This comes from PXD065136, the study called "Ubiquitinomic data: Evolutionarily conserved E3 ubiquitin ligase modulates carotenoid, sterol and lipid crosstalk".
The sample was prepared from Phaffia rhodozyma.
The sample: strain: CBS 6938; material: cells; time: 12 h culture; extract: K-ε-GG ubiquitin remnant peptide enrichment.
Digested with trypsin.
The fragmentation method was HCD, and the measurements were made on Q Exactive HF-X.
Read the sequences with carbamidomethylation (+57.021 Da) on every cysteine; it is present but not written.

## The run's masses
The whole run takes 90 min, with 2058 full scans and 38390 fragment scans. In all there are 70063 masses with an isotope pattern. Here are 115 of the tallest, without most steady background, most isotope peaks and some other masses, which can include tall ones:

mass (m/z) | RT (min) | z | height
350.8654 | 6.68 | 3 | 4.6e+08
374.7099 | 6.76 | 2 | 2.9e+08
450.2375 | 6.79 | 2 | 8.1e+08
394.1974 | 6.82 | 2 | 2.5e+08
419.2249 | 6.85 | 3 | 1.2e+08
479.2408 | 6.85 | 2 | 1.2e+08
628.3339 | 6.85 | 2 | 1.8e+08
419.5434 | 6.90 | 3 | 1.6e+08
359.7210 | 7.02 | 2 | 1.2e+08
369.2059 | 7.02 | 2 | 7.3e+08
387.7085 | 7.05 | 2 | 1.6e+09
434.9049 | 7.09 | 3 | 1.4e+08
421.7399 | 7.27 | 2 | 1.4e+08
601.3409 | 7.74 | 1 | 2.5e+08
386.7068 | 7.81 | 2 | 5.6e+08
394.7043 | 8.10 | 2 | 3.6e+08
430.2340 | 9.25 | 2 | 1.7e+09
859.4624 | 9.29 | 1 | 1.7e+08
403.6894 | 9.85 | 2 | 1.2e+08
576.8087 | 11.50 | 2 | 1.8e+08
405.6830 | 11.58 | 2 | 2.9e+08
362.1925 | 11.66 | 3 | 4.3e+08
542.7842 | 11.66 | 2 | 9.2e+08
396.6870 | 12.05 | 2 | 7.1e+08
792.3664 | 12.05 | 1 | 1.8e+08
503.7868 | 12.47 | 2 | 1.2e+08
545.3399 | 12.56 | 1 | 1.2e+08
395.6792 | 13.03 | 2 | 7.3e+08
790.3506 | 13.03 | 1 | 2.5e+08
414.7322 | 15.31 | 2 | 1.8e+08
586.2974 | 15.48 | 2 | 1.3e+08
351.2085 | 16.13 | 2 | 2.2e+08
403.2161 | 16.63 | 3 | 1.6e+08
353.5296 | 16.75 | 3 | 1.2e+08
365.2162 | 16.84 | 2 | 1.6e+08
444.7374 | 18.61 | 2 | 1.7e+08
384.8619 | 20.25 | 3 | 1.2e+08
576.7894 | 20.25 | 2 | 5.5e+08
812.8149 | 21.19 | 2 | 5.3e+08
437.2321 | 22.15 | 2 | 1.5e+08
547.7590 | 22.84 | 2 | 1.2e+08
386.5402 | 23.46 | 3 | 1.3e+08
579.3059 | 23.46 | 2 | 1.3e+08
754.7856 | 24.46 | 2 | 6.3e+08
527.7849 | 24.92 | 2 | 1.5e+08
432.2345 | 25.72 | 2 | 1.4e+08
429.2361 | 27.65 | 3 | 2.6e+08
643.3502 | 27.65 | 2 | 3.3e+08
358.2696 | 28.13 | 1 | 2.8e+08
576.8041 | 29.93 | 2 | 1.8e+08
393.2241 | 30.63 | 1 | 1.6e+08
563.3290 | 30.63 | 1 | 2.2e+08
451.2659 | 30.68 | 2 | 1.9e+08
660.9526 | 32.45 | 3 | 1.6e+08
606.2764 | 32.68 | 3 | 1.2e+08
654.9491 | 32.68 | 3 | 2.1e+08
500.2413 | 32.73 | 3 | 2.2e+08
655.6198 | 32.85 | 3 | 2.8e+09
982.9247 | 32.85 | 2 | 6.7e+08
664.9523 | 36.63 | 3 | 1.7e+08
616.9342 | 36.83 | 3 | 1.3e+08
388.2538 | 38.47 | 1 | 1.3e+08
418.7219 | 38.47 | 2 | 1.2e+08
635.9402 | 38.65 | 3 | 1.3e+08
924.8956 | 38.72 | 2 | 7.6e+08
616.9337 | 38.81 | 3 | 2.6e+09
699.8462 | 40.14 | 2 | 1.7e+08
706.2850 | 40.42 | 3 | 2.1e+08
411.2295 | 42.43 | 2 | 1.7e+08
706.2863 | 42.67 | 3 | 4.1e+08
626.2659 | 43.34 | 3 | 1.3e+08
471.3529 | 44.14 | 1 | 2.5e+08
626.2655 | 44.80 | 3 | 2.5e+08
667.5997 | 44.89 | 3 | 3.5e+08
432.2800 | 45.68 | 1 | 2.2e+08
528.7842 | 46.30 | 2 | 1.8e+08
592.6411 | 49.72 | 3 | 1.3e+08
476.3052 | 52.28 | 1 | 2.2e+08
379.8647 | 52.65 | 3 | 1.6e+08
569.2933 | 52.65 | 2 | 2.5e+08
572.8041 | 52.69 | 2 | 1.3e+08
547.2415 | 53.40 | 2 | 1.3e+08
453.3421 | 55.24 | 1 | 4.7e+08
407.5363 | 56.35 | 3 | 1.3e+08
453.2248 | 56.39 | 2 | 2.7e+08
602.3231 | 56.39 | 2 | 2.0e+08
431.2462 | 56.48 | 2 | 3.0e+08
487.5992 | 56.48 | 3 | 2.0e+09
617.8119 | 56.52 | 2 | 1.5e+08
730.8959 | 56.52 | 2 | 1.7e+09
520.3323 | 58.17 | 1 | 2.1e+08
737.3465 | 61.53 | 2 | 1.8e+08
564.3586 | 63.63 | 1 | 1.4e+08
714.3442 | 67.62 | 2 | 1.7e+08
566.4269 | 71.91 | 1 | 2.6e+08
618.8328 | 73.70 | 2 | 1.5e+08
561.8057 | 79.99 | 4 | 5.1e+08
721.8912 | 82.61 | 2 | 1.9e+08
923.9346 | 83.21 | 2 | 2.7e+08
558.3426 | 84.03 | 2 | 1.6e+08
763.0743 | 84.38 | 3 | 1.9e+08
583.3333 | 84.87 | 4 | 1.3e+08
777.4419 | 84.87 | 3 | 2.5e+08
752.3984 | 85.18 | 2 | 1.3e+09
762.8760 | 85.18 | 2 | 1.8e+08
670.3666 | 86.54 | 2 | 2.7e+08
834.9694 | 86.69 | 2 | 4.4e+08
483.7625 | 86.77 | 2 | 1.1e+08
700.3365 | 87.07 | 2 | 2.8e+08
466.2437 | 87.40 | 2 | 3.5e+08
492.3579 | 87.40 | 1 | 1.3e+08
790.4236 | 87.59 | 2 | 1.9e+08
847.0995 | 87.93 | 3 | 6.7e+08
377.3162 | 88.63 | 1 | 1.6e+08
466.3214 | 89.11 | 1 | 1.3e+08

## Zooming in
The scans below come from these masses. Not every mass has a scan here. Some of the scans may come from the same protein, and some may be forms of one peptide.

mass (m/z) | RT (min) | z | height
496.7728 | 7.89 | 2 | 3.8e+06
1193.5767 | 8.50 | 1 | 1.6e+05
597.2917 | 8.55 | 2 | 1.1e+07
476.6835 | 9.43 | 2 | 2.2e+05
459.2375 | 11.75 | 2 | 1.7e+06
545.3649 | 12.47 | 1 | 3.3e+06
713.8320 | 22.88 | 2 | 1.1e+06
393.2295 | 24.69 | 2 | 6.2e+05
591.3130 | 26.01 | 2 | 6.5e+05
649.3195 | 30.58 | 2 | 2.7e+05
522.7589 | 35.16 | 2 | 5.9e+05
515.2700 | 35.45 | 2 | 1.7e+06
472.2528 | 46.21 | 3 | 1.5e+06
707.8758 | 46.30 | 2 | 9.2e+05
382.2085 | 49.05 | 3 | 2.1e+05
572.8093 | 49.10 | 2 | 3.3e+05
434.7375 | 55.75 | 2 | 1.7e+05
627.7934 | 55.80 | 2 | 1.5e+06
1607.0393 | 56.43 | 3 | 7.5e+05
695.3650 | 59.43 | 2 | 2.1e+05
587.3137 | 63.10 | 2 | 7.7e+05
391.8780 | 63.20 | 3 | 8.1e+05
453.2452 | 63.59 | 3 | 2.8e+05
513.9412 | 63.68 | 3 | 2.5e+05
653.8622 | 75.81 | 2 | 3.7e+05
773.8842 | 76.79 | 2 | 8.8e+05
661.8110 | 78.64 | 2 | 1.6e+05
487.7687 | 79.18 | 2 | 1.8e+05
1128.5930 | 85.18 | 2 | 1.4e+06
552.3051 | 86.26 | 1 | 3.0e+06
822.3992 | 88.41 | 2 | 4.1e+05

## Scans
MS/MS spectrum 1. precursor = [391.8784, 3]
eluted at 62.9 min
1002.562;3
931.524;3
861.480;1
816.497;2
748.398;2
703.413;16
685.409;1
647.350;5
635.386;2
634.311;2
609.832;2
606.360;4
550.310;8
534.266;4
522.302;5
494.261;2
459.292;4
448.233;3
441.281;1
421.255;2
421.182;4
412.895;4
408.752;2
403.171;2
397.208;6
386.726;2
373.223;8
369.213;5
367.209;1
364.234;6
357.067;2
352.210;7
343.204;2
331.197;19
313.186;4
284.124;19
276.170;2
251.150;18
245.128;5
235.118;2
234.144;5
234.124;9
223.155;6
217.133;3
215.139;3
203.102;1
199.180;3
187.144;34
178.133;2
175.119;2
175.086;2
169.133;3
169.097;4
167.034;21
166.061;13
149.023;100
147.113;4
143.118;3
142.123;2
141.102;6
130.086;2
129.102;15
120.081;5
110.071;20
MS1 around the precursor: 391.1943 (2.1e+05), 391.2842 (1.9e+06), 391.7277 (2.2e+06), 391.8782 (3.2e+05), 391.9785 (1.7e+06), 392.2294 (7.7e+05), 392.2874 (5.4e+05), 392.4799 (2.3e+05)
Fragment annotation:
y(1) +R: 175.119
y(3) +FV: 421.255
y(4) +T: 522.302
y(5) +I: 635.386
y(6)²⁺ +H: 386.726
b(6)-H2O: 634.311
immonium H: 110.071
immonium F: 120.081
Candidates, best first:
1. NMGVHITFVR: 90%

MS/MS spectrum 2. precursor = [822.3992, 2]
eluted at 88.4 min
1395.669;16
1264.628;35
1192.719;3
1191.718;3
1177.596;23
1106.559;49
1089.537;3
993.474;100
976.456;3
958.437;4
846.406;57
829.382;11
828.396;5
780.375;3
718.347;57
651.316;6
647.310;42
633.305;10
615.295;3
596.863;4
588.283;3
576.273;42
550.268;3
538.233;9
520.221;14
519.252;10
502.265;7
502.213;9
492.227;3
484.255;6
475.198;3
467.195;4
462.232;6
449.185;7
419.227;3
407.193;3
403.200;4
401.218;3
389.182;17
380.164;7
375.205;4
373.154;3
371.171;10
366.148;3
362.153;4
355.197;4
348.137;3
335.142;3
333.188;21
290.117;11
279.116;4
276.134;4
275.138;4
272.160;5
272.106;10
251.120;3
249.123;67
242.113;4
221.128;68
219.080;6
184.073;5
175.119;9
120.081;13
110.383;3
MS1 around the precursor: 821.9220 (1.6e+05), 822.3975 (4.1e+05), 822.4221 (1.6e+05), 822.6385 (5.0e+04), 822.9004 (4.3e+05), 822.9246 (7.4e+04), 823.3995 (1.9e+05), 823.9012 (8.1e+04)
Fragment annotation:
y(1) +R: 175.119
y(3) +GT: 333.188
y(4) +E: 462.232
y(5) +G: 519.252
y(6) +G: 576.273
y(7) +A: 647.310
y(8) +A: 718.347
y(9) +Q: 846.406
y(10) +F: 993.474
y(11) +L: 1106.559
y(12) +A: 1177.596
y(13) +S: 1264.628
y(14) +M: 1395.669
b(2) +TF: 249.123
b(3) +M: 380.164
b(4) +S: 467.195
b(5) +A: 538.233
b(6) +L: 651.316
y(9)-H2O: 828.396
y(9)-NH3: 829.382
y(10)-NH3: 976.456
y(11)-NH3: 1089.537
b(3)-H2O: 362.153
b(4)-H2O: 449.185
b(5)-H2O: 520.221
b(6)-H2O: 633.305
b(7)-H2O: 780.375
a(2): 221.128
int(MS): 219.080
int(FM-CO): 251.120
int(MSA-H2O): 272.106
int(SAL): 272.160
int(FQ): 276.134
int(FM): 279.116
int(MSA): 290.117
int(FMS-H2O): 348.137
int(FMS): 366.148
int(MSAL): 403.200
int(SALF): 419.227
immonium F: 120.081
Candidates, best first:
1. TFMSALFQAAGGEGTR: 99%

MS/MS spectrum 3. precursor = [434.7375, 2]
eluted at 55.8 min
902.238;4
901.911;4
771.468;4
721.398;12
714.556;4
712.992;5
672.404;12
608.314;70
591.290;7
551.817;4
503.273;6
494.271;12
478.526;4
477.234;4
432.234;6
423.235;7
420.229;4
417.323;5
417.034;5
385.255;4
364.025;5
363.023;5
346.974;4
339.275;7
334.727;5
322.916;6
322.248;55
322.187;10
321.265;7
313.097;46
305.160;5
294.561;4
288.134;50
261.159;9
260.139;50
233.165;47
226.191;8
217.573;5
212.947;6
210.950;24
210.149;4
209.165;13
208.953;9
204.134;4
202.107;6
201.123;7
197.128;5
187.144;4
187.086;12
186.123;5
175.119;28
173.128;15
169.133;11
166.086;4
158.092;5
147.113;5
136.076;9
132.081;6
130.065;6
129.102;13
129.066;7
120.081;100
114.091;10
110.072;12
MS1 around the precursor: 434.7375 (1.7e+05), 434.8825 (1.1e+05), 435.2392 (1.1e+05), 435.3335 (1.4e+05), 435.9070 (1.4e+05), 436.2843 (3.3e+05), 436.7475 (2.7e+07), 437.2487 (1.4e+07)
Fragment annotation:
y(1) +R: 175.119
y(2) +F: 322.187
y(3) +T: 423.235
y(4) +A: 494.271
y(5) +N: 608.314
y(6) +L: 721.398
b(2) +FL: 261.159
y(1)-NH3: 158.092
y(2)-NH3: 305.160
y(5)-NH3: 591.290
a(2): 233.165
immonium F: 120.081
Candidates, best first:
1. FLNATFR: 99%

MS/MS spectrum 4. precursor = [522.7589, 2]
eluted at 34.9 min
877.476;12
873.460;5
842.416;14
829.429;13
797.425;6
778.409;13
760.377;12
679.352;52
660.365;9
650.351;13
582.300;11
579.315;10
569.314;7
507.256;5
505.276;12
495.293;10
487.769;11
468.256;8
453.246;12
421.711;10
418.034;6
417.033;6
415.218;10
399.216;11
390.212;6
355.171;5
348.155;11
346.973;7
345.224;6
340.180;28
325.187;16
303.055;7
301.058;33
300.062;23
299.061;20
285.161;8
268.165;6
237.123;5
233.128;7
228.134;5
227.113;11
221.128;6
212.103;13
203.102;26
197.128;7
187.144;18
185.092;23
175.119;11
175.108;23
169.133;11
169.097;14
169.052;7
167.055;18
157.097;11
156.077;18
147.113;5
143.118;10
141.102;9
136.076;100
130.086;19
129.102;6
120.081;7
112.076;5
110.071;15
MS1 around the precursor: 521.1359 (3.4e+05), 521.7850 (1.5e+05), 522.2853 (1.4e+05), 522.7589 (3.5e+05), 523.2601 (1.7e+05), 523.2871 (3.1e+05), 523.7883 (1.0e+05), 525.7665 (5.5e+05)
Fragment annotation:
y(1) +H: 156.077
y(2) +A: 227.113
y(3) +Q: 355.171
y(4) +L: 468.256
y(5) +N: 582.300
y(6) +P: 679.352
y(6)²⁺: 340.180
y(7) +Y: 842.416
y(7)²⁺: 421.711
b(2) +TT: 203.102
b(2)-H2O: 185.092
b(3)-H2O: 348.155
a(2): 175.108
int(PN): 212.103
int(NL): 228.134
int(PNL): 325.187
int(PNLQ): 453.246
immonium H: 110.071
immonium Y: 136.076
Candidates, best first:
1. TTYPNLQAH: 99%

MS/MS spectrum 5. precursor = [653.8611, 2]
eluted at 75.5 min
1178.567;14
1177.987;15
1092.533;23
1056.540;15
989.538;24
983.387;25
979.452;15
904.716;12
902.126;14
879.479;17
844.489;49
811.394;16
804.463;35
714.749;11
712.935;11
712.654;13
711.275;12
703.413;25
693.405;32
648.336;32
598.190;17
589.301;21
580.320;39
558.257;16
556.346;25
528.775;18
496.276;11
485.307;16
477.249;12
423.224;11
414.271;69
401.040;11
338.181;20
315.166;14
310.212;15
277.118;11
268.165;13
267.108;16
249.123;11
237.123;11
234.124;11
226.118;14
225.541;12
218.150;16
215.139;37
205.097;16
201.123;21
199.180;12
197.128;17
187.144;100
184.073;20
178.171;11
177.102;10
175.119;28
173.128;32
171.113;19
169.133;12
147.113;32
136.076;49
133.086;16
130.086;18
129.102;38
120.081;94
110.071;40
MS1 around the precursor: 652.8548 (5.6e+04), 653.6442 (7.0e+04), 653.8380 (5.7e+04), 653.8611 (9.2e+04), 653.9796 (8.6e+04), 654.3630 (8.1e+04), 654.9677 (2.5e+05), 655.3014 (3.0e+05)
Fragment annotation:
y(1) +K: 147.113
y(2) +A: 218.150
y(4) +PV: 414.271
y(5) +A: 485.307
y(6) +A: 556.346
y(7) +F: 703.413
y(8) +T: 804.463
y(10) +GQ: 989.538
b(2) +LG: 171.113
y(1)-H2O: 129.102
y(1)-NH3: 130.086
y(2)-NH3: 201.123
int(APV): 268.165
immonium F: 120.081
Candidates, best first:
1. LGFGQTFAAPVAK: 99%

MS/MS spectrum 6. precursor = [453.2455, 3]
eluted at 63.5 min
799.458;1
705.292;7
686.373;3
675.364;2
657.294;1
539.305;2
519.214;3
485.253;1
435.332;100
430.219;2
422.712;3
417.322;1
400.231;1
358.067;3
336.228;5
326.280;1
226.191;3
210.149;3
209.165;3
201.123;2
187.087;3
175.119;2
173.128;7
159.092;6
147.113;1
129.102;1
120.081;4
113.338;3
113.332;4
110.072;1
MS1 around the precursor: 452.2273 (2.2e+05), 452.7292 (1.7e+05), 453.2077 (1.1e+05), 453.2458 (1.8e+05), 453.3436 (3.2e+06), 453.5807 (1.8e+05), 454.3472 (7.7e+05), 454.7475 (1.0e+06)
Fragment annotation:
y(1) +R: 175.119
y(4) +NHL: 539.305
y(5) +F: 686.373
y(6) +I: 799.458
y(6)²⁺: 400.231
immonium H: 110.072
immonium F: 120.081
Candidates, best first:
1. QESTLIFNHLR: 90%

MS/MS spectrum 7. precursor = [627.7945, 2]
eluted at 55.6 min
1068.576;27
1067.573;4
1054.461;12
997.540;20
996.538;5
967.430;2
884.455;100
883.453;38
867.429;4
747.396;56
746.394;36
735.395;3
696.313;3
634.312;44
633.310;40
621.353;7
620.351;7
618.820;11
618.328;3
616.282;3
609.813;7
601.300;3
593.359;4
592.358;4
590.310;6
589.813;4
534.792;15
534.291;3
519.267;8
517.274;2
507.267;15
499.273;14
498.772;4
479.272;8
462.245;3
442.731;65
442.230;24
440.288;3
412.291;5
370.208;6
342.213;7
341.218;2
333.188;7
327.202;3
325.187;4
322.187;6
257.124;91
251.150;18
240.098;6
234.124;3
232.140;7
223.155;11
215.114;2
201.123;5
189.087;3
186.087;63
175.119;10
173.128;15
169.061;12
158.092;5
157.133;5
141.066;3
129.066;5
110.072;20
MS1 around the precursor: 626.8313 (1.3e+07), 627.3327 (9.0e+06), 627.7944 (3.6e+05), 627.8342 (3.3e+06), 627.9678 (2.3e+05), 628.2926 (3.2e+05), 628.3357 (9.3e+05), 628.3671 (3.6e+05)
Fragment annotation:
y(1) +R: 175.119
y(5): 696.313
y(8) +GDV: 967.430
y(9) +S: 1054.461
b(2) +TV: 201.123
y(1)-NH3: 158.092
a(2): 173.128
Candidates, best first:
1. TVSGDVCVFDR: 90%
Further peaks fit a co-eluting peptide: GQAIHINWTGR (2+, m/z 626.83): b(2) 186.087, y(2) 232.140, b(3) 257.124, y(3) 333.188, b(4) 370.208, b(5) 507.267, y(4) 519.267, b(6) 620.351, y(5) 633.310, y(6) 746.394, y(7) 883.453, y(8) 996.538, y(9) 1067.573

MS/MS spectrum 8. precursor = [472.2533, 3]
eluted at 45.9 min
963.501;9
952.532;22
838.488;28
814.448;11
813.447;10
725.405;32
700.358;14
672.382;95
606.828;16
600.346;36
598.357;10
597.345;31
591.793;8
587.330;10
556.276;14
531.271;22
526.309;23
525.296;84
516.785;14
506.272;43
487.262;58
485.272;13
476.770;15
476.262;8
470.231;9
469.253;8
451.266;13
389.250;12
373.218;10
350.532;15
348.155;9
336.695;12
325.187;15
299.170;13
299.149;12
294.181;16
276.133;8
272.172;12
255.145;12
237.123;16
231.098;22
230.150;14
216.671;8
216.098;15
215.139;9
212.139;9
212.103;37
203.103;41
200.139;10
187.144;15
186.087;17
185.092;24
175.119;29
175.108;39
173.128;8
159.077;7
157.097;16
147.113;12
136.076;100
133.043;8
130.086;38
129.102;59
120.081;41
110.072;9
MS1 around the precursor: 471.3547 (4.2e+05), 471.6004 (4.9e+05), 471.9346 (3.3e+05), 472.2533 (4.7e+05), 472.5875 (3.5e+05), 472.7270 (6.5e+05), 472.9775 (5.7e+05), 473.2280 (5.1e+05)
Against scan 4, this peptide measures about 370.23 Da heavier. Recurring here: that scan's b(2). Moved by the same mass: scan 4's y(1) to 526.309 (y(4) here), y(2) to 597.345 (y(5) here), y(3) to 725.405 (y(6) here), y(4) to 838.488 (y(7) here), y(5) to 952.532 (y(8) here).
Fragment annotation:
y(1) +R: 175.119
y(3) +TL: 389.250
y(4) +H: 526.309
y(5) +A: 597.345
y(6) +Q: 725.405
y(7) +L: 838.488
y(8) +N: 952.532
y(8)²⁺: 476.770
y(9)²⁺ +P: 525.296
y(9)³⁺: 350.532
y(10)²⁺ +Y: 606.828
b(2) +TT: 203.103
y(4)-NH3²⁺: 255.145
y(9)-NH3²⁺: 516.785
b(2)-H2O: 185.092
b(3)-H2O: 348.155
a(2): 175.108
int(PNL): 325.187
immonium H: 110.072
immonium Y: 136.076
Candidates, best first:
1. TTYPNLQAHTLR: 99%
Further peaks fit a co-eluting peptide: TNLKGDALLNTPR (3+, m/z 471.60): b(2) 216.098, y(2) 272.172, y(3) 373.218, y(4) 487.262, y(5) 600.346, b(7) 700.358, b(8) 813.447

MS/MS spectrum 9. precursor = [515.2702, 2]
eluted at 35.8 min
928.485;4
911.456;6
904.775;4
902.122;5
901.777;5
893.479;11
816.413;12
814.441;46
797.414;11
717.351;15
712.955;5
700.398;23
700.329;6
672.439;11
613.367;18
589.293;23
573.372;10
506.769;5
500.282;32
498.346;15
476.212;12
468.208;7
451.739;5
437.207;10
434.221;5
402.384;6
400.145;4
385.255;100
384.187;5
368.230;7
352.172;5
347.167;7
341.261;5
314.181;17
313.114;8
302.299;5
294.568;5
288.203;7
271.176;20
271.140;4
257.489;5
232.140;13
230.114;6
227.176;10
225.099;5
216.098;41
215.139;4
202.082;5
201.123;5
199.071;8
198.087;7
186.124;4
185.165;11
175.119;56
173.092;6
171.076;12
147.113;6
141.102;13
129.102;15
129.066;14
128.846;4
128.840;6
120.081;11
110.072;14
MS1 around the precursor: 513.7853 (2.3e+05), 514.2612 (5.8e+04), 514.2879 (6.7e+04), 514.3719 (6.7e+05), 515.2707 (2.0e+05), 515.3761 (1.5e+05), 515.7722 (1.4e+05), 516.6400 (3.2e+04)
Fragment annotation:
y(1) +R: 175.119
y(2) +I: 288.203
y(3) +P: 385.255
y(4) +D: 500.282
y(5) +L: 613.367
y(6) +S: 700.398
y(7) +N: 814.441
y(8) +N: 928.485
b(2) +TN: 216.098
y(2)-NH3: 271.176
y(3)-NH3: 368.230
y(7)-NH3: 797.414
y(8)-NH3: 911.456
b(2)-H2O: 198.087
b(2)-NH3: 199.071
b(3)-NH3: 313.114
b(4)-NH3: 400.145
int(SL): 201.123
int(NS): 202.082
Candidates, best first:
1. TNNSLDPIR: 99%

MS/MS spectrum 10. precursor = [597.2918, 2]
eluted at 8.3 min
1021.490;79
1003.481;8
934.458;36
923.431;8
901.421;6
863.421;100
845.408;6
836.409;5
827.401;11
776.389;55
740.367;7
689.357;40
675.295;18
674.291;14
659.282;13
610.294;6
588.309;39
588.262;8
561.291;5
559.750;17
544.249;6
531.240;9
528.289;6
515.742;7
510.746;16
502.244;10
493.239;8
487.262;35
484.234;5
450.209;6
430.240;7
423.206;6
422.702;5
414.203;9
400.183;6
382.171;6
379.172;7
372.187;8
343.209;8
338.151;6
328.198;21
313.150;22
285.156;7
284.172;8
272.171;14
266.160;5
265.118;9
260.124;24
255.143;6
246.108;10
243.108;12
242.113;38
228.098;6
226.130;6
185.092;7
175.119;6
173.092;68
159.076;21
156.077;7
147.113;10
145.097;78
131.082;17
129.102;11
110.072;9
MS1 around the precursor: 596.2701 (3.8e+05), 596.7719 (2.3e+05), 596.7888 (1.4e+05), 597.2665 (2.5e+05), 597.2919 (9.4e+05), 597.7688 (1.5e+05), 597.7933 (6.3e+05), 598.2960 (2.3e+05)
Fragment annotation:
y(1) +R: 175.119
y(2) +P: 272.171
y(3) +A: 343.209
y(4) +S: 430.240
y(5) +G: 487.262
y(6) +T: 588.309
y(7) +T: 689.357
y(8) +S: 776.389
y(9) +S: 863.421
y(10) +A: 934.458
y(11) +S: 1021.490
b(2) +TA: 173.092
b(3) +S: 260.124
y(2)-NH3: 255.143
y(9)-H2O: 845.408
y(9)-H2O²⁺: 423.206
y(11)-H2O: 1003.481
y(11)-H2O²⁺: 502.244
b(3)-H2O: 242.113
b(4)-H2O: 313.150
b(5)-H2O: 400.183
b(7)-H2O: 588.262
a(2): 145.097
int(AS-CO): 131.082
int(AS): 159.076
int(SAS-H2O): 228.098
int(SAS): 246.108
Candidates, best first:
1. TASASSTTGSAPR: 99%

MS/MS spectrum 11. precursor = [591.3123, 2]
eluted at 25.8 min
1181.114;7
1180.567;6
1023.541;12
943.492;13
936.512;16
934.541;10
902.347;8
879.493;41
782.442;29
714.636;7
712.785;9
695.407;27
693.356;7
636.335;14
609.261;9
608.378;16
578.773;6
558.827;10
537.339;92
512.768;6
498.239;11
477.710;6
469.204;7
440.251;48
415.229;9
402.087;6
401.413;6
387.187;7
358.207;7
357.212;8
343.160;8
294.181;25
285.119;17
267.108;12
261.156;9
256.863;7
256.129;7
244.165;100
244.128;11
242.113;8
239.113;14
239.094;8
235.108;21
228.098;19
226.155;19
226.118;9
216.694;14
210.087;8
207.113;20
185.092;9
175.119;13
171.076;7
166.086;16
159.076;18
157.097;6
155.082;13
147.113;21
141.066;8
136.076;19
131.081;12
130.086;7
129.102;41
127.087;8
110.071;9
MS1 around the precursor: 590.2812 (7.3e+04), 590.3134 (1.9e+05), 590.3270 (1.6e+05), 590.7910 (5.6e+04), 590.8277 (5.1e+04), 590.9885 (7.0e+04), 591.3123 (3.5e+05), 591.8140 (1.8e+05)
Fragment annotation:
y(1) +K: 147.113
y(2) +P: 244.165
y(5) +PPV: 537.339
y(6) +A: 608.378
y(7) +S: 695.407
y(8) +S: 782.442
y(9) +P: 879.493
y(9)²⁺: 440.251
y(10) +G: 936.512
y(11) +S: 1023.541
b(2) +GT: 159.076
y(1)-H2O: 129.102
y(1)-NH3: 130.086
y(2)-H2O: 226.155
b(2)-H2O: 141.066
b(3)-H2O: 228.098
b(4)-H2O: 285.119
b(6)-H2O: 469.204
a(2): 131.081
int(GP-CO): 127.087
int(GP): 155.082
int(PS-CO): 157.097
int(PS): 185.092
int(SGP): 242.113
int(SAP): 256.129
int(PPV): 294.181
int(TSGP): 343.160
Candidates, best first:
1. GTSGPSSAPPVPK: 99%

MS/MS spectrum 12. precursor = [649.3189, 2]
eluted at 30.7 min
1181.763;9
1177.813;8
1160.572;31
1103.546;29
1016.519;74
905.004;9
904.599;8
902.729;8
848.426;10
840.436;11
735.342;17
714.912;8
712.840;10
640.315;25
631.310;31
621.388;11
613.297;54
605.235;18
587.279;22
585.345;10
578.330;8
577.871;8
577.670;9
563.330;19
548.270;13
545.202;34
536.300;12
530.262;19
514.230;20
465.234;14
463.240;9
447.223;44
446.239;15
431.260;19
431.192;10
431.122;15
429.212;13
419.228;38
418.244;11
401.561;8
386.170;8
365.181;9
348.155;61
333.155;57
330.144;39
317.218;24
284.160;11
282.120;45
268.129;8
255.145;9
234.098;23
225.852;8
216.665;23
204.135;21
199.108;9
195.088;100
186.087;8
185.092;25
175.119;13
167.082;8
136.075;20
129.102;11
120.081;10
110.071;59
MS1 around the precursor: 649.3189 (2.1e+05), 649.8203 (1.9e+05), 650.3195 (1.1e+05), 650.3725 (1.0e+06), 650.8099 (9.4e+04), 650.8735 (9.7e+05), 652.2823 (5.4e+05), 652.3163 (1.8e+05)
Fragment annotation:
y(1) +R: 175.119
y(7): 735.342
y(8) +L: 848.426
y(10) +PA: 1016.519
y(11) +S: 1103.546
y(12) +G: 1160.572
b(2) +HG: 195.088
b(3) +S: 282.120
y(2)-NH3: 255.145
parent-H2O²⁺: 640.315
immonium H: 110.071
Candidates, best first:
1. HGSPALSGMSTPR: 99%

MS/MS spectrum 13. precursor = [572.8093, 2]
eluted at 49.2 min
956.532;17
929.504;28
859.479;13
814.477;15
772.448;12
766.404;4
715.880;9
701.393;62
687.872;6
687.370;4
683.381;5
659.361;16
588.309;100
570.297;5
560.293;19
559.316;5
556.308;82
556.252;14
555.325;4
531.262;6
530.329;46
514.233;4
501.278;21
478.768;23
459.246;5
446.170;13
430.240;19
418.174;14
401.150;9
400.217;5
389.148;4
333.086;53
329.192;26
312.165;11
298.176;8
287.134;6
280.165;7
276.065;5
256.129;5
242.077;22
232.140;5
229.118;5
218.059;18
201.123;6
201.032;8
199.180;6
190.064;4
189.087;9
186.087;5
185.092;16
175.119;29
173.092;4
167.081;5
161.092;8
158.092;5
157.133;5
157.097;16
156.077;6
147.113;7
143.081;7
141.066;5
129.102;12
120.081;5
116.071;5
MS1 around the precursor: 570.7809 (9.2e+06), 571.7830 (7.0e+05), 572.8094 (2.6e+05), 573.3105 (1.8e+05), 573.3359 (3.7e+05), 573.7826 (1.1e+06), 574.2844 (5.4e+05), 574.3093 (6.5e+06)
Fragment annotation:
y(1) +R: 175.119
y(3) +FH: 459.246
y(4) +T: 560.293
y(5) +V: 659.361
y(6) +L: 772.448
y(7) +S: 859.479
y(7)²⁺: 430.240
y(8) +P: 956.532
y(8)²⁺: 478.768
b(2) +ST: 189.087
y(1)-NH3: 158.092
a(2): 161.092
immonium F: 120.081
Candidates, best first:
1. STPSLVTFHR: 99%
Further peaks fit a co-eluting peptide: GCDLLSATPGR (2+, m/z 573.78): b(2) 218.059, y(2) 232.140, y(3) 329.192, b(3) 333.086, b(4) 446.170, y(5) 501.278, y(6) 588.309, y(7) 701.393, y(8) 814.477, y(9) 929.504

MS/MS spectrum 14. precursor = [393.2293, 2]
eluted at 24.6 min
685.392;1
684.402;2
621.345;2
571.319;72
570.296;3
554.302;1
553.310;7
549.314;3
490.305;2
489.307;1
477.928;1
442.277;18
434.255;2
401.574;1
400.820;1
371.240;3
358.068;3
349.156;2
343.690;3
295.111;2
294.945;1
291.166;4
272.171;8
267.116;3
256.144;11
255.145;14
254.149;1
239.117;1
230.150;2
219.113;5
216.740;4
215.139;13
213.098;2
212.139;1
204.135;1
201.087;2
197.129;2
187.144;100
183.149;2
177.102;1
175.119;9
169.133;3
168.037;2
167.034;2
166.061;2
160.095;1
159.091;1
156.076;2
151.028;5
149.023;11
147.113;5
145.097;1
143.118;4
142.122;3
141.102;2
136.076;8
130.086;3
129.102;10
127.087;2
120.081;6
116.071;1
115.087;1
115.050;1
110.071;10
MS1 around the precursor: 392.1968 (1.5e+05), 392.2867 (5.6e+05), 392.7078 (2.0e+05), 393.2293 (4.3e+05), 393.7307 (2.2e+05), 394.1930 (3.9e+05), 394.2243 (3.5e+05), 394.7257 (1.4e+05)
Fragment annotation:
y(1) +R: 175.119
y(2) +P: 272.171
y(3) +V: 371.240
y(4) +A: 442.277
y(5) +E: 571.319
y(6) +I: 684.402
b(2) +TI: 215.139
y(2)-NH3: 255.145
y(5)-H2O: 553.310
b(2)-H2O: 197.129
a(2): 187.144
int(EA): 201.087
Candidates, best first:
1. TIEAVPR: 99%

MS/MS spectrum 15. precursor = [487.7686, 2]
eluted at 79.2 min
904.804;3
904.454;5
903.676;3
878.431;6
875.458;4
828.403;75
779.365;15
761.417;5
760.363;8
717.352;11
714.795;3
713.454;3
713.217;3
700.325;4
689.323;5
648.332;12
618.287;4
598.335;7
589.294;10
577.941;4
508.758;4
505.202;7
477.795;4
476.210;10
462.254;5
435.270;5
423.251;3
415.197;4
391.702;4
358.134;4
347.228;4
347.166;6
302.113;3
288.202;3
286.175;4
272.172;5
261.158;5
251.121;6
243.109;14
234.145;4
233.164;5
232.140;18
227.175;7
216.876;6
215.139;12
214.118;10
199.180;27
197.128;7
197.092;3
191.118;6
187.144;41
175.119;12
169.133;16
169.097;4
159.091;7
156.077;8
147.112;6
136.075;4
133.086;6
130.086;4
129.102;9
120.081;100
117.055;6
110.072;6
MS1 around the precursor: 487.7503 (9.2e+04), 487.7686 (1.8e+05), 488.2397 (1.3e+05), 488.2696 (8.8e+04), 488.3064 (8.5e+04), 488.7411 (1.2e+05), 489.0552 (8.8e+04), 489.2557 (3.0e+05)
Fragment annotation:
y(1) +K: 147.112
y(2) +S: 234.145
y(3) +L: 347.228
y(4) +D: 462.254
y(5) +W: 648.332
y(6) +I: 761.417
y(7) +N: 875.458
b(2) +VN: 214.118
y(1)-H2O: 129.102
y(1)-NH3: 130.086
b(2)-NH3: 197.092
immonium W: 159.091
Candidates, best first:
1. VNIWDLSK: 90%

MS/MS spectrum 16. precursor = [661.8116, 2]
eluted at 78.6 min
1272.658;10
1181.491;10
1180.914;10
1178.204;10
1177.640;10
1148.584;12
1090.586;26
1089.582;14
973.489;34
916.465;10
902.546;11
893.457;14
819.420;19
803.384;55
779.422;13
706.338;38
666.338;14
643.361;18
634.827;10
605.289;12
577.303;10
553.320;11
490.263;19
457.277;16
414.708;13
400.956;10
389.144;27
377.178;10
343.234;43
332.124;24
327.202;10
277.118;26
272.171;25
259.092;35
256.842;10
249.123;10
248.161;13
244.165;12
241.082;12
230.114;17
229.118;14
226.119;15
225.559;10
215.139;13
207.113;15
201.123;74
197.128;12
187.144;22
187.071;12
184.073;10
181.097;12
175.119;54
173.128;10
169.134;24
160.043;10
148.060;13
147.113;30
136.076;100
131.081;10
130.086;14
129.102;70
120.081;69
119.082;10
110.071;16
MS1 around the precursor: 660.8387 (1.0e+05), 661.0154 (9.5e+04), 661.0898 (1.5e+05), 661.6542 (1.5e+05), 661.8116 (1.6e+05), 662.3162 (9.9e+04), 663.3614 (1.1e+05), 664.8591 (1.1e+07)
Fragment annotation:
y(1) +K: 147.113
y(3) +PV: 343.234
y(4) +N: 457.277
y(5) +W: 643.361
y(6) +C: 803.384
y(7) +L: 916.465
y(8) +G: 973.489
b(2) +EG: 187.071
y(1)-H2O: 129.102
y(1)-NH3: 130.086
b(3)-H2O: 332.124
b(4)-H2O: 389.144
immonium Y: 136.076
Candidates, best first:
1. EGYGLCWNPVK: 99%
Further peaks fit a co-eluting peptide: HCALALLIPVTGPTQHPR (3+, m/z 661.03): y(1) 175.119, y(2) 272.171, b(6) 666.338, b(7) 779.422, y(8) 893.457, y(10) 1089.582

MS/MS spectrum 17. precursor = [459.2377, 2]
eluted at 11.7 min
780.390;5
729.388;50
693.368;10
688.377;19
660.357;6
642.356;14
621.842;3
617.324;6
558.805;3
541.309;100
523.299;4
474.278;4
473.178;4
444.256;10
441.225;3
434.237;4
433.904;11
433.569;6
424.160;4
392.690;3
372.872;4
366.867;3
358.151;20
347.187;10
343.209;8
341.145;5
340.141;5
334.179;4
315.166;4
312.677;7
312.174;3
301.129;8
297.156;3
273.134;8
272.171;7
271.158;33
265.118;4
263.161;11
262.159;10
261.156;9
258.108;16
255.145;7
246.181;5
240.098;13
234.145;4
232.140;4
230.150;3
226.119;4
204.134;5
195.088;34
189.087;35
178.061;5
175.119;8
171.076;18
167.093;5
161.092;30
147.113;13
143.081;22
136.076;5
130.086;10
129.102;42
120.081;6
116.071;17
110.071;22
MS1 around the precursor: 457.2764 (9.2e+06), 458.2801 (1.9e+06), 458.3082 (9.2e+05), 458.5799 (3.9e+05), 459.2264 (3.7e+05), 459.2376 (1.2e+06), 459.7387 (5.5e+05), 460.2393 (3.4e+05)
Fragment annotation:
y(1) +R: 175.119
y(2) +P: 272.171
y(3) +A: 343.209
y(4) +T: 444.256
y(5) +P: 541.309
y(5)²⁺: 271.158
y(6) +T: 642.356
y(7) +S: 729.388
b(2) +ST: 189.087
y(2)-NH3: 255.145
y(5)-H2O: 523.299
y(6)-H2O²⁺: 312.677
b(2)-H2O: 171.076
b(3)-H2O: 258.108
a(2): 161.092
Candidates, best first:
1. STSTPTAPR: 99%

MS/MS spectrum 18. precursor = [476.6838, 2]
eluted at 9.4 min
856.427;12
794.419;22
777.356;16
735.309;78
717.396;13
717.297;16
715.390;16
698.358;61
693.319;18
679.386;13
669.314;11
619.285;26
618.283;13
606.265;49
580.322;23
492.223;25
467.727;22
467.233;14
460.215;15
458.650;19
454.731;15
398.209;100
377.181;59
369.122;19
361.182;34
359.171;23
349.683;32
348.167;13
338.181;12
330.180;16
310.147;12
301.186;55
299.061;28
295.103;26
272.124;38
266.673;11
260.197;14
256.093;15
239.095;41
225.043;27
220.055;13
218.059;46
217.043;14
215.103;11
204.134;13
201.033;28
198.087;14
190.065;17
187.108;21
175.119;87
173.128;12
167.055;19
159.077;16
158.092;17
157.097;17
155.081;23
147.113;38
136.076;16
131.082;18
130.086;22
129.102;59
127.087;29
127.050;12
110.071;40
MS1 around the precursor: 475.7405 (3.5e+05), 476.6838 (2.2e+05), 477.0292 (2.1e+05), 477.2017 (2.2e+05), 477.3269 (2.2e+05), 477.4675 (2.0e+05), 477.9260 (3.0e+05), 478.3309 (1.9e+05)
Fragment annotation:
y(1) +R: 175.119
y(3) +GE: 361.182
y(4) +M: 492.223
y(5) +N: 606.265
y(6) +E: 735.309
b(2) +GC: 218.059
y(1)-NH3: 158.092
y(6)-H2O: 717.297
a(2): 190.065
Candidates, best first:
1. GCENMGER: 99%

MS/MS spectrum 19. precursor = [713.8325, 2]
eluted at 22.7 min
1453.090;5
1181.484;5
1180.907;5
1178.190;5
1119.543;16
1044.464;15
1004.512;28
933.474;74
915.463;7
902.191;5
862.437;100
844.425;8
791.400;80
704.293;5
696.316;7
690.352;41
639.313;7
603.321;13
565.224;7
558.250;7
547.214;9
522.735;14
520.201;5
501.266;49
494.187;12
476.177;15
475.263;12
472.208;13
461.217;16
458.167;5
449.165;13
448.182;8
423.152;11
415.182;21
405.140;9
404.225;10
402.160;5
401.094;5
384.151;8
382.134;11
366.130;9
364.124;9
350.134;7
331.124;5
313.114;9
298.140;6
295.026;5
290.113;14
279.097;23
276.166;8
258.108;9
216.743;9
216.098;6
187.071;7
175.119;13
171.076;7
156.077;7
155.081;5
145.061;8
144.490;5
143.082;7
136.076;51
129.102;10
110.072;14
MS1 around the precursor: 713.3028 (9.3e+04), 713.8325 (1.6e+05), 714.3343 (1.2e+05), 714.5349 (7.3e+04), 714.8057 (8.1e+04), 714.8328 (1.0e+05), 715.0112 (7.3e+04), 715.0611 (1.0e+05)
Fragment annotation:
y(1) +R: 175.119
y(2) +T: 276.166
y(3) +Q: 404.225
y(4) +A: 475.263
y(5) +Q: 603.321
y(6) +S: 690.352
y(7) +T: 791.400
y(8) +A: 862.437
y(9) +A: 933.474
y(10) +A: 1004.512
y(11) +D: 1119.543
b(2) +GS: 145.061
b(4) +YD: 423.152
b(5) +A: 494.187
b(6) +A: 565.224
y(8)-H2O: 844.425
y(9)-H2O: 915.463
b(3)-H2O: 290.113
b(4)-H2O: 405.140
b(5)-H2O: 476.177
b(6)-H2O: 547.214
int(AA): 143.082
int(DA): 187.071
int(SQ): 216.098
int(DAA): 258.108
int(YD): 279.097
int(YDA): 350.134
int(SYD): 366.130
immonium Y: 136.076
Candidates, best first:
1. GSYDAAATSQAQTR: 99%

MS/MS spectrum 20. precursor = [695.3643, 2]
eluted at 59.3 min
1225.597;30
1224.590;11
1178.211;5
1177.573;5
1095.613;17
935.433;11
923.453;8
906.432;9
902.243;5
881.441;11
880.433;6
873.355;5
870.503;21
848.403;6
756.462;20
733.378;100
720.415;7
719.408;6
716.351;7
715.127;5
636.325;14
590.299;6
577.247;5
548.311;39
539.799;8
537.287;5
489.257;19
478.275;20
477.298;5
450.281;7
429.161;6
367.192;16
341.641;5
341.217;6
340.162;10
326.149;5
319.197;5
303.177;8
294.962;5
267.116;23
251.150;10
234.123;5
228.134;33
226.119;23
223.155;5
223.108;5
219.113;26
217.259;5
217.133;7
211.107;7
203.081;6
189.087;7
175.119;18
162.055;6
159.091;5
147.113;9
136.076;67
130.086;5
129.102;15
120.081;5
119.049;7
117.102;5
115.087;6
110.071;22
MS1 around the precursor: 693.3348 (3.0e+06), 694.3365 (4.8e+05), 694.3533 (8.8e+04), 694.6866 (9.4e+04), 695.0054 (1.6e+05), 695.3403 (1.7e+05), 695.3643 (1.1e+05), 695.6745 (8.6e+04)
Fragment annotation:
y(1) +K: 147.113
y(3) +AT: 319.197
y(7): 756.462
y(8) +N: 870.503
y(10) +PQ: 1095.613
y(10)²⁺: 548.311
y(1)-H2O: 129.102
y(1)-NH3: 130.086
y(10)-NH3²⁺: 539.799
b(11)-H2O: 1225.597
a(2): 267.116
int(PQN): 340.162
int(NLL): 341.217
immonium Y: 136.076
Candidates, best first:
1. YMPQNPNLLATK: 90%

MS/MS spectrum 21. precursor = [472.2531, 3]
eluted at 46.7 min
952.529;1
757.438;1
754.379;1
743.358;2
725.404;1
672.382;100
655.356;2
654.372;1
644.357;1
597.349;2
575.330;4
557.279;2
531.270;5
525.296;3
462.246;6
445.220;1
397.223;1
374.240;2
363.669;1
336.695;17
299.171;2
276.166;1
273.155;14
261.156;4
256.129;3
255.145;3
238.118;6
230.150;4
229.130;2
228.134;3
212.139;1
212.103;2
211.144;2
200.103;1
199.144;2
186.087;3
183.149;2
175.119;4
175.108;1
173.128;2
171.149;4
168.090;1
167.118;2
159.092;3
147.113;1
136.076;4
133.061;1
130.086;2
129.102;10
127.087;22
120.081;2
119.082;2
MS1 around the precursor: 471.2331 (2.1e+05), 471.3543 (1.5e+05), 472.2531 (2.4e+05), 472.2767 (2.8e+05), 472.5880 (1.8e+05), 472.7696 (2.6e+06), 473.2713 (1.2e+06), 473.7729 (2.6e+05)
The same precursor as scan 8. Shared peaks include scan 8's y(1), y(5), y(6), y(8) and y(9)²⁺.
Fragment annotation:
y(1) +R: 175.119
y(5): 597.349
y(6) +Q: 725.404
y(8) +NL: 952.529
y(9)²⁺ +P: 525.296
y(4)-NH3²⁺: 255.145
a(2): 175.108
immonium Y: 136.076
Candidates, best first:
1. TTYPNLQAHTLR: 90%

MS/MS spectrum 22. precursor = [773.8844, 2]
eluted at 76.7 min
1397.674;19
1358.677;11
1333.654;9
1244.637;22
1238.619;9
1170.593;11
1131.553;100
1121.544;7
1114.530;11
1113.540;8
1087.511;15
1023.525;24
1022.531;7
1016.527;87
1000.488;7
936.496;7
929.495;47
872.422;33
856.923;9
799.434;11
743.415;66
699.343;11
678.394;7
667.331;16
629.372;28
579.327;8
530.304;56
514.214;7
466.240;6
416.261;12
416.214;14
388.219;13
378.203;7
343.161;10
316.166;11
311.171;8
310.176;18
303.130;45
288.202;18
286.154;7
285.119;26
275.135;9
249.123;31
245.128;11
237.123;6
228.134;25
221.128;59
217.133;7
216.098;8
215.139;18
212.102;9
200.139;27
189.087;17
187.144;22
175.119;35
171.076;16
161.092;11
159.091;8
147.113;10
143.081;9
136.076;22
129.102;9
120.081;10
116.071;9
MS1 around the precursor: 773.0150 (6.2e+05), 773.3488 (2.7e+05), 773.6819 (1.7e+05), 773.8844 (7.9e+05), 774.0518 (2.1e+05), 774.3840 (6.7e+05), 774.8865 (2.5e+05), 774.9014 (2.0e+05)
Fragment annotation:
y(1) +R: 175.119
y(2) +L: 288.202
y(3) +Q: 416.261
y(4) +N: 530.304
y(5) +V: 629.372
y(6) +N: 743.415
y(7) +W: 929.495
y(8) +S: 1016.527
y(9) +D: 1131.553
y(10) +L: 1244.637
y(11) +N: 1358.677
b(2) +ST: 189.087
b(3) +N: 303.130
b(4) +L: 416.214
y(9)-H2O: 1113.540
y(9)-NH3: 1114.530
b(2)-H2O: 171.076
b(3)-H2O: 285.119
b(5)-NH3: 514.214
a(2): 161.092
a(3): 275.135
a(4): 388.219
int(NL-CO): 200.139
int(TN): 216.098
int(NL): 228.134
int(NLD): 343.161
immonium W: 159.091
Candidates, best first:
1. STNLDSWNVNQLR: 99%
Further peaks fit a co-eluting peptide: TFDEEDAAADTQGSAEVLQYR (3+, m/z 772.68): b(2) 249.123, y(3) 466.240, y(4) 579.327, y(5) 678.394, y(9) 1022.531

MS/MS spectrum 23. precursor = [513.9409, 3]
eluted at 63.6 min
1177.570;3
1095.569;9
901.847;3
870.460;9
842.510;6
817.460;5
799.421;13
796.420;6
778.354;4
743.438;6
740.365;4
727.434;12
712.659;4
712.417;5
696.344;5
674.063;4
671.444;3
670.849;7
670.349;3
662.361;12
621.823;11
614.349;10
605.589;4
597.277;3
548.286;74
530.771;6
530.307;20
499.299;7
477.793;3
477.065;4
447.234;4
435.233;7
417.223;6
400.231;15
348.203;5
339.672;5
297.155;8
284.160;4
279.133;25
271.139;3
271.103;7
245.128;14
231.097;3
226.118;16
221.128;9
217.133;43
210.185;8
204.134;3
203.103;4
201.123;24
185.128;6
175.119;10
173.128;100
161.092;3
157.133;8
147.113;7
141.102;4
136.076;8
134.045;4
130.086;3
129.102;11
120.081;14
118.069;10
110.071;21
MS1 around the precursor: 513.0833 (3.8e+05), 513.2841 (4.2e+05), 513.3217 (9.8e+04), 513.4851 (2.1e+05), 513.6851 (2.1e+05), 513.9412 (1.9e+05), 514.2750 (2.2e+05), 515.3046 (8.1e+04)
Fragment annotation:
y(1) +R: 175.119
y(3) +PQ: 400.231
y(4) +V: 499.299
y(5) +Y: 662.361
y(6) +H: 799.421
y(7) +A: 870.460
y(9) +PQ: 1095.569
y(9)²⁺: 548.286
y(10)²⁺ +F: 621.823
y(11)³⁺ +P: 447.234
b(2) +SL: 201.123
a(2): 173.128
int(PF-CO): 217.133
int(PQ): 226.118
int(PF): 245.128
int(PQA): 297.155
int(PQAHY): 597.277
int(PQAHYV): 696.344
immonium H: 110.071
immonium F: 120.081
immonium Y: 136.076
Candidates, best first:
1. SLPFPQAHYVPQR: 99%

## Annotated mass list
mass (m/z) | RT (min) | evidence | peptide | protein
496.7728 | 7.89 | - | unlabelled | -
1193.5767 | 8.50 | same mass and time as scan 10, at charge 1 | TASASSTTGSAPR | Predicted GTPase-activating protein (A0A0F7SID3)
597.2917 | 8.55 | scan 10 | TASASSTTGSAPR | Predicted GTPase-activating protein (A0A0F7SID3)
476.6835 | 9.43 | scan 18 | GCENMGER | Nucleolar protein NOP52/RRP1 (A0A0F7SU92)
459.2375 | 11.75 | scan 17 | STSTPTAPR | Predicted GTPase-activating protein (A0A0F7SID3)
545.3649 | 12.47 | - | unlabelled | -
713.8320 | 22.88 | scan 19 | GSYDAAATSQAQTR | Predicted GTPase-activating protein (A0A0F7SID3)
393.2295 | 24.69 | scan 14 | TIEAVPR | Translocase of outer mitochondrial membrane complex, subunit TOM37/Metaxin 1 (A0A0F7SVI3)
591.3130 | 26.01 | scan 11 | GTSGPSSAPPVPK | Predicted GTPase-activating protein (A0A0F7SID3)
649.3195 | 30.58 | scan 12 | HGSPALSGMSTPR | Nonsense-mediated decay protein Upf3 (A0A0F7SV13)
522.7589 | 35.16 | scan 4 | TTYPNLQAH | Translocase of outer mitochondrial membrane complex, subunit TOM37/Metaxin 1 (A0A0F7SVI3)
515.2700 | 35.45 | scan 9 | TNNSLDPIR | Nucleosome remodeling subunit caf1 nurf55 msi1 (A0A0F7SRT9)
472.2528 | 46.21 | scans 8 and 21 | TTYPNLQAHTLR | Translocase of outer mitochondrial membrane complex, subunit TOM37/Metaxin 1 (A0A0F7SVI3)
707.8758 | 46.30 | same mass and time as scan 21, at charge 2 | TTYPNLQAHTLR | Translocase of outer mitochondrial membrane complex, subunit TOM37/Metaxin 1 (A0A0F7SVI3)
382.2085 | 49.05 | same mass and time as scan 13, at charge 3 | STPSLVTFHR | Nonsense-mediated decay protein Upf3 (A0A0F7SV13)
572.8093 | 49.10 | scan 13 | STPSLVTFHR | Nonsense-mediated decay protein Upf3 (A0A0F7SV13)
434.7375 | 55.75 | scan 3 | FLNATFR | Nucleolar protein NOP52/RRP1 (A0A0F7SU92)
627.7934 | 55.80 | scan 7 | TVSGDVCVFDR | Nucleosome remodeling subunit caf1 nurf55 msi1 (A0A0F7SRT9)
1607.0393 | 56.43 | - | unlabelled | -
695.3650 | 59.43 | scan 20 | YMPQNPNLLATK | Nucleosome remodeling subunit caf1 nurf55 msi1 (A0A0F7SRT9)
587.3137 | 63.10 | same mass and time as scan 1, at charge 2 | NMGVHITFVR | Predicted GTPase-activating protein (A0A0F7SID3)
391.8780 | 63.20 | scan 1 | NMGVHITFVR | Predicted GTPase-activating protein (A0A0F7SID3)
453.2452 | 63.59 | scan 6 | QESTLIFNHLR | Predicted GTPase-activating protein (A0A0F7SID3)
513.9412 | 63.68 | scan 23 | SLPFPQAHYVPQR | Translocase of outer mitochondrial membrane complex, subunit TOM37/Metaxin 1 (A0A0F7SVI3)
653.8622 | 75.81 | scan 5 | LGFGQTFAAPVAK | Predicted GTPase-activating protein (A0A0F7SID3)
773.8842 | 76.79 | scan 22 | STNLDSWNVNQLR | Predicted GTPase-activating protein (A0A0F7SID3)
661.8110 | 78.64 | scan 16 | EGYGLCWNPVK | Nucleosome remodeling subunit caf1 nurf55 msi1 (A0A0F7SRT9)
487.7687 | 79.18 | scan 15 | VNIWDLSK | Nucleosome remodeling subunit caf1 nurf55 msi1 (A0A0F7SRT9)
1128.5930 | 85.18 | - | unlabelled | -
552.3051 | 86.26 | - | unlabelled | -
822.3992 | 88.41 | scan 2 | TFMSALFQAAGGEGTR | Nucleolar protein NOP52/RRP1 (A0A0F7SU92)

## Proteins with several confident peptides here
- Scans 1, 5, 6, 10, 11, 17, 19 and 22: 8 peptides of Predicted GTPase-activating protein (A0A0F7SID3, Phaffia rhodozyma). These scans cover residues 495-505, 542-564, 677-685, 702-714, 790-815 and 850-863 of its 943 residues.
- Scans 2, 3 and 18: 3 peptides of Nucleolar protein NOP52/RRP1 (A0A0F7SU92, Phaffia rhodozyma). These scans cover residues 105-112, 149-155 and 290-305 of its 325 residues.
- Scans 4, 8, 14, 21 and 23: 4 peptides of Translocase of outer mitochondrial membrane complex, subunit TOM37/Metaxin 1 (A0A0F7SVI3, Phaffia rhodozyma). These scans cover residues 162-174, 300-311 and 344-350 of its 421 residues.
- Scans 7, 9, 15, 16 and 20: 5 peptides of Nucleosome remodeling subunit caf1 nurf55 msi1 (A0A0F7SRT9, Phaffia rhodozyma). These scans cover residues 143-165, 190-200, 224-232 and 353-360 of its 433 residues.
- Scans 12 and 13: 2 peptides of Nonsense-mediated decay protein Upf3 (A0A0F7SV13, Phaffia rhodozyma). These scans cover residues 97-106 and 212-224 of its 520 residues.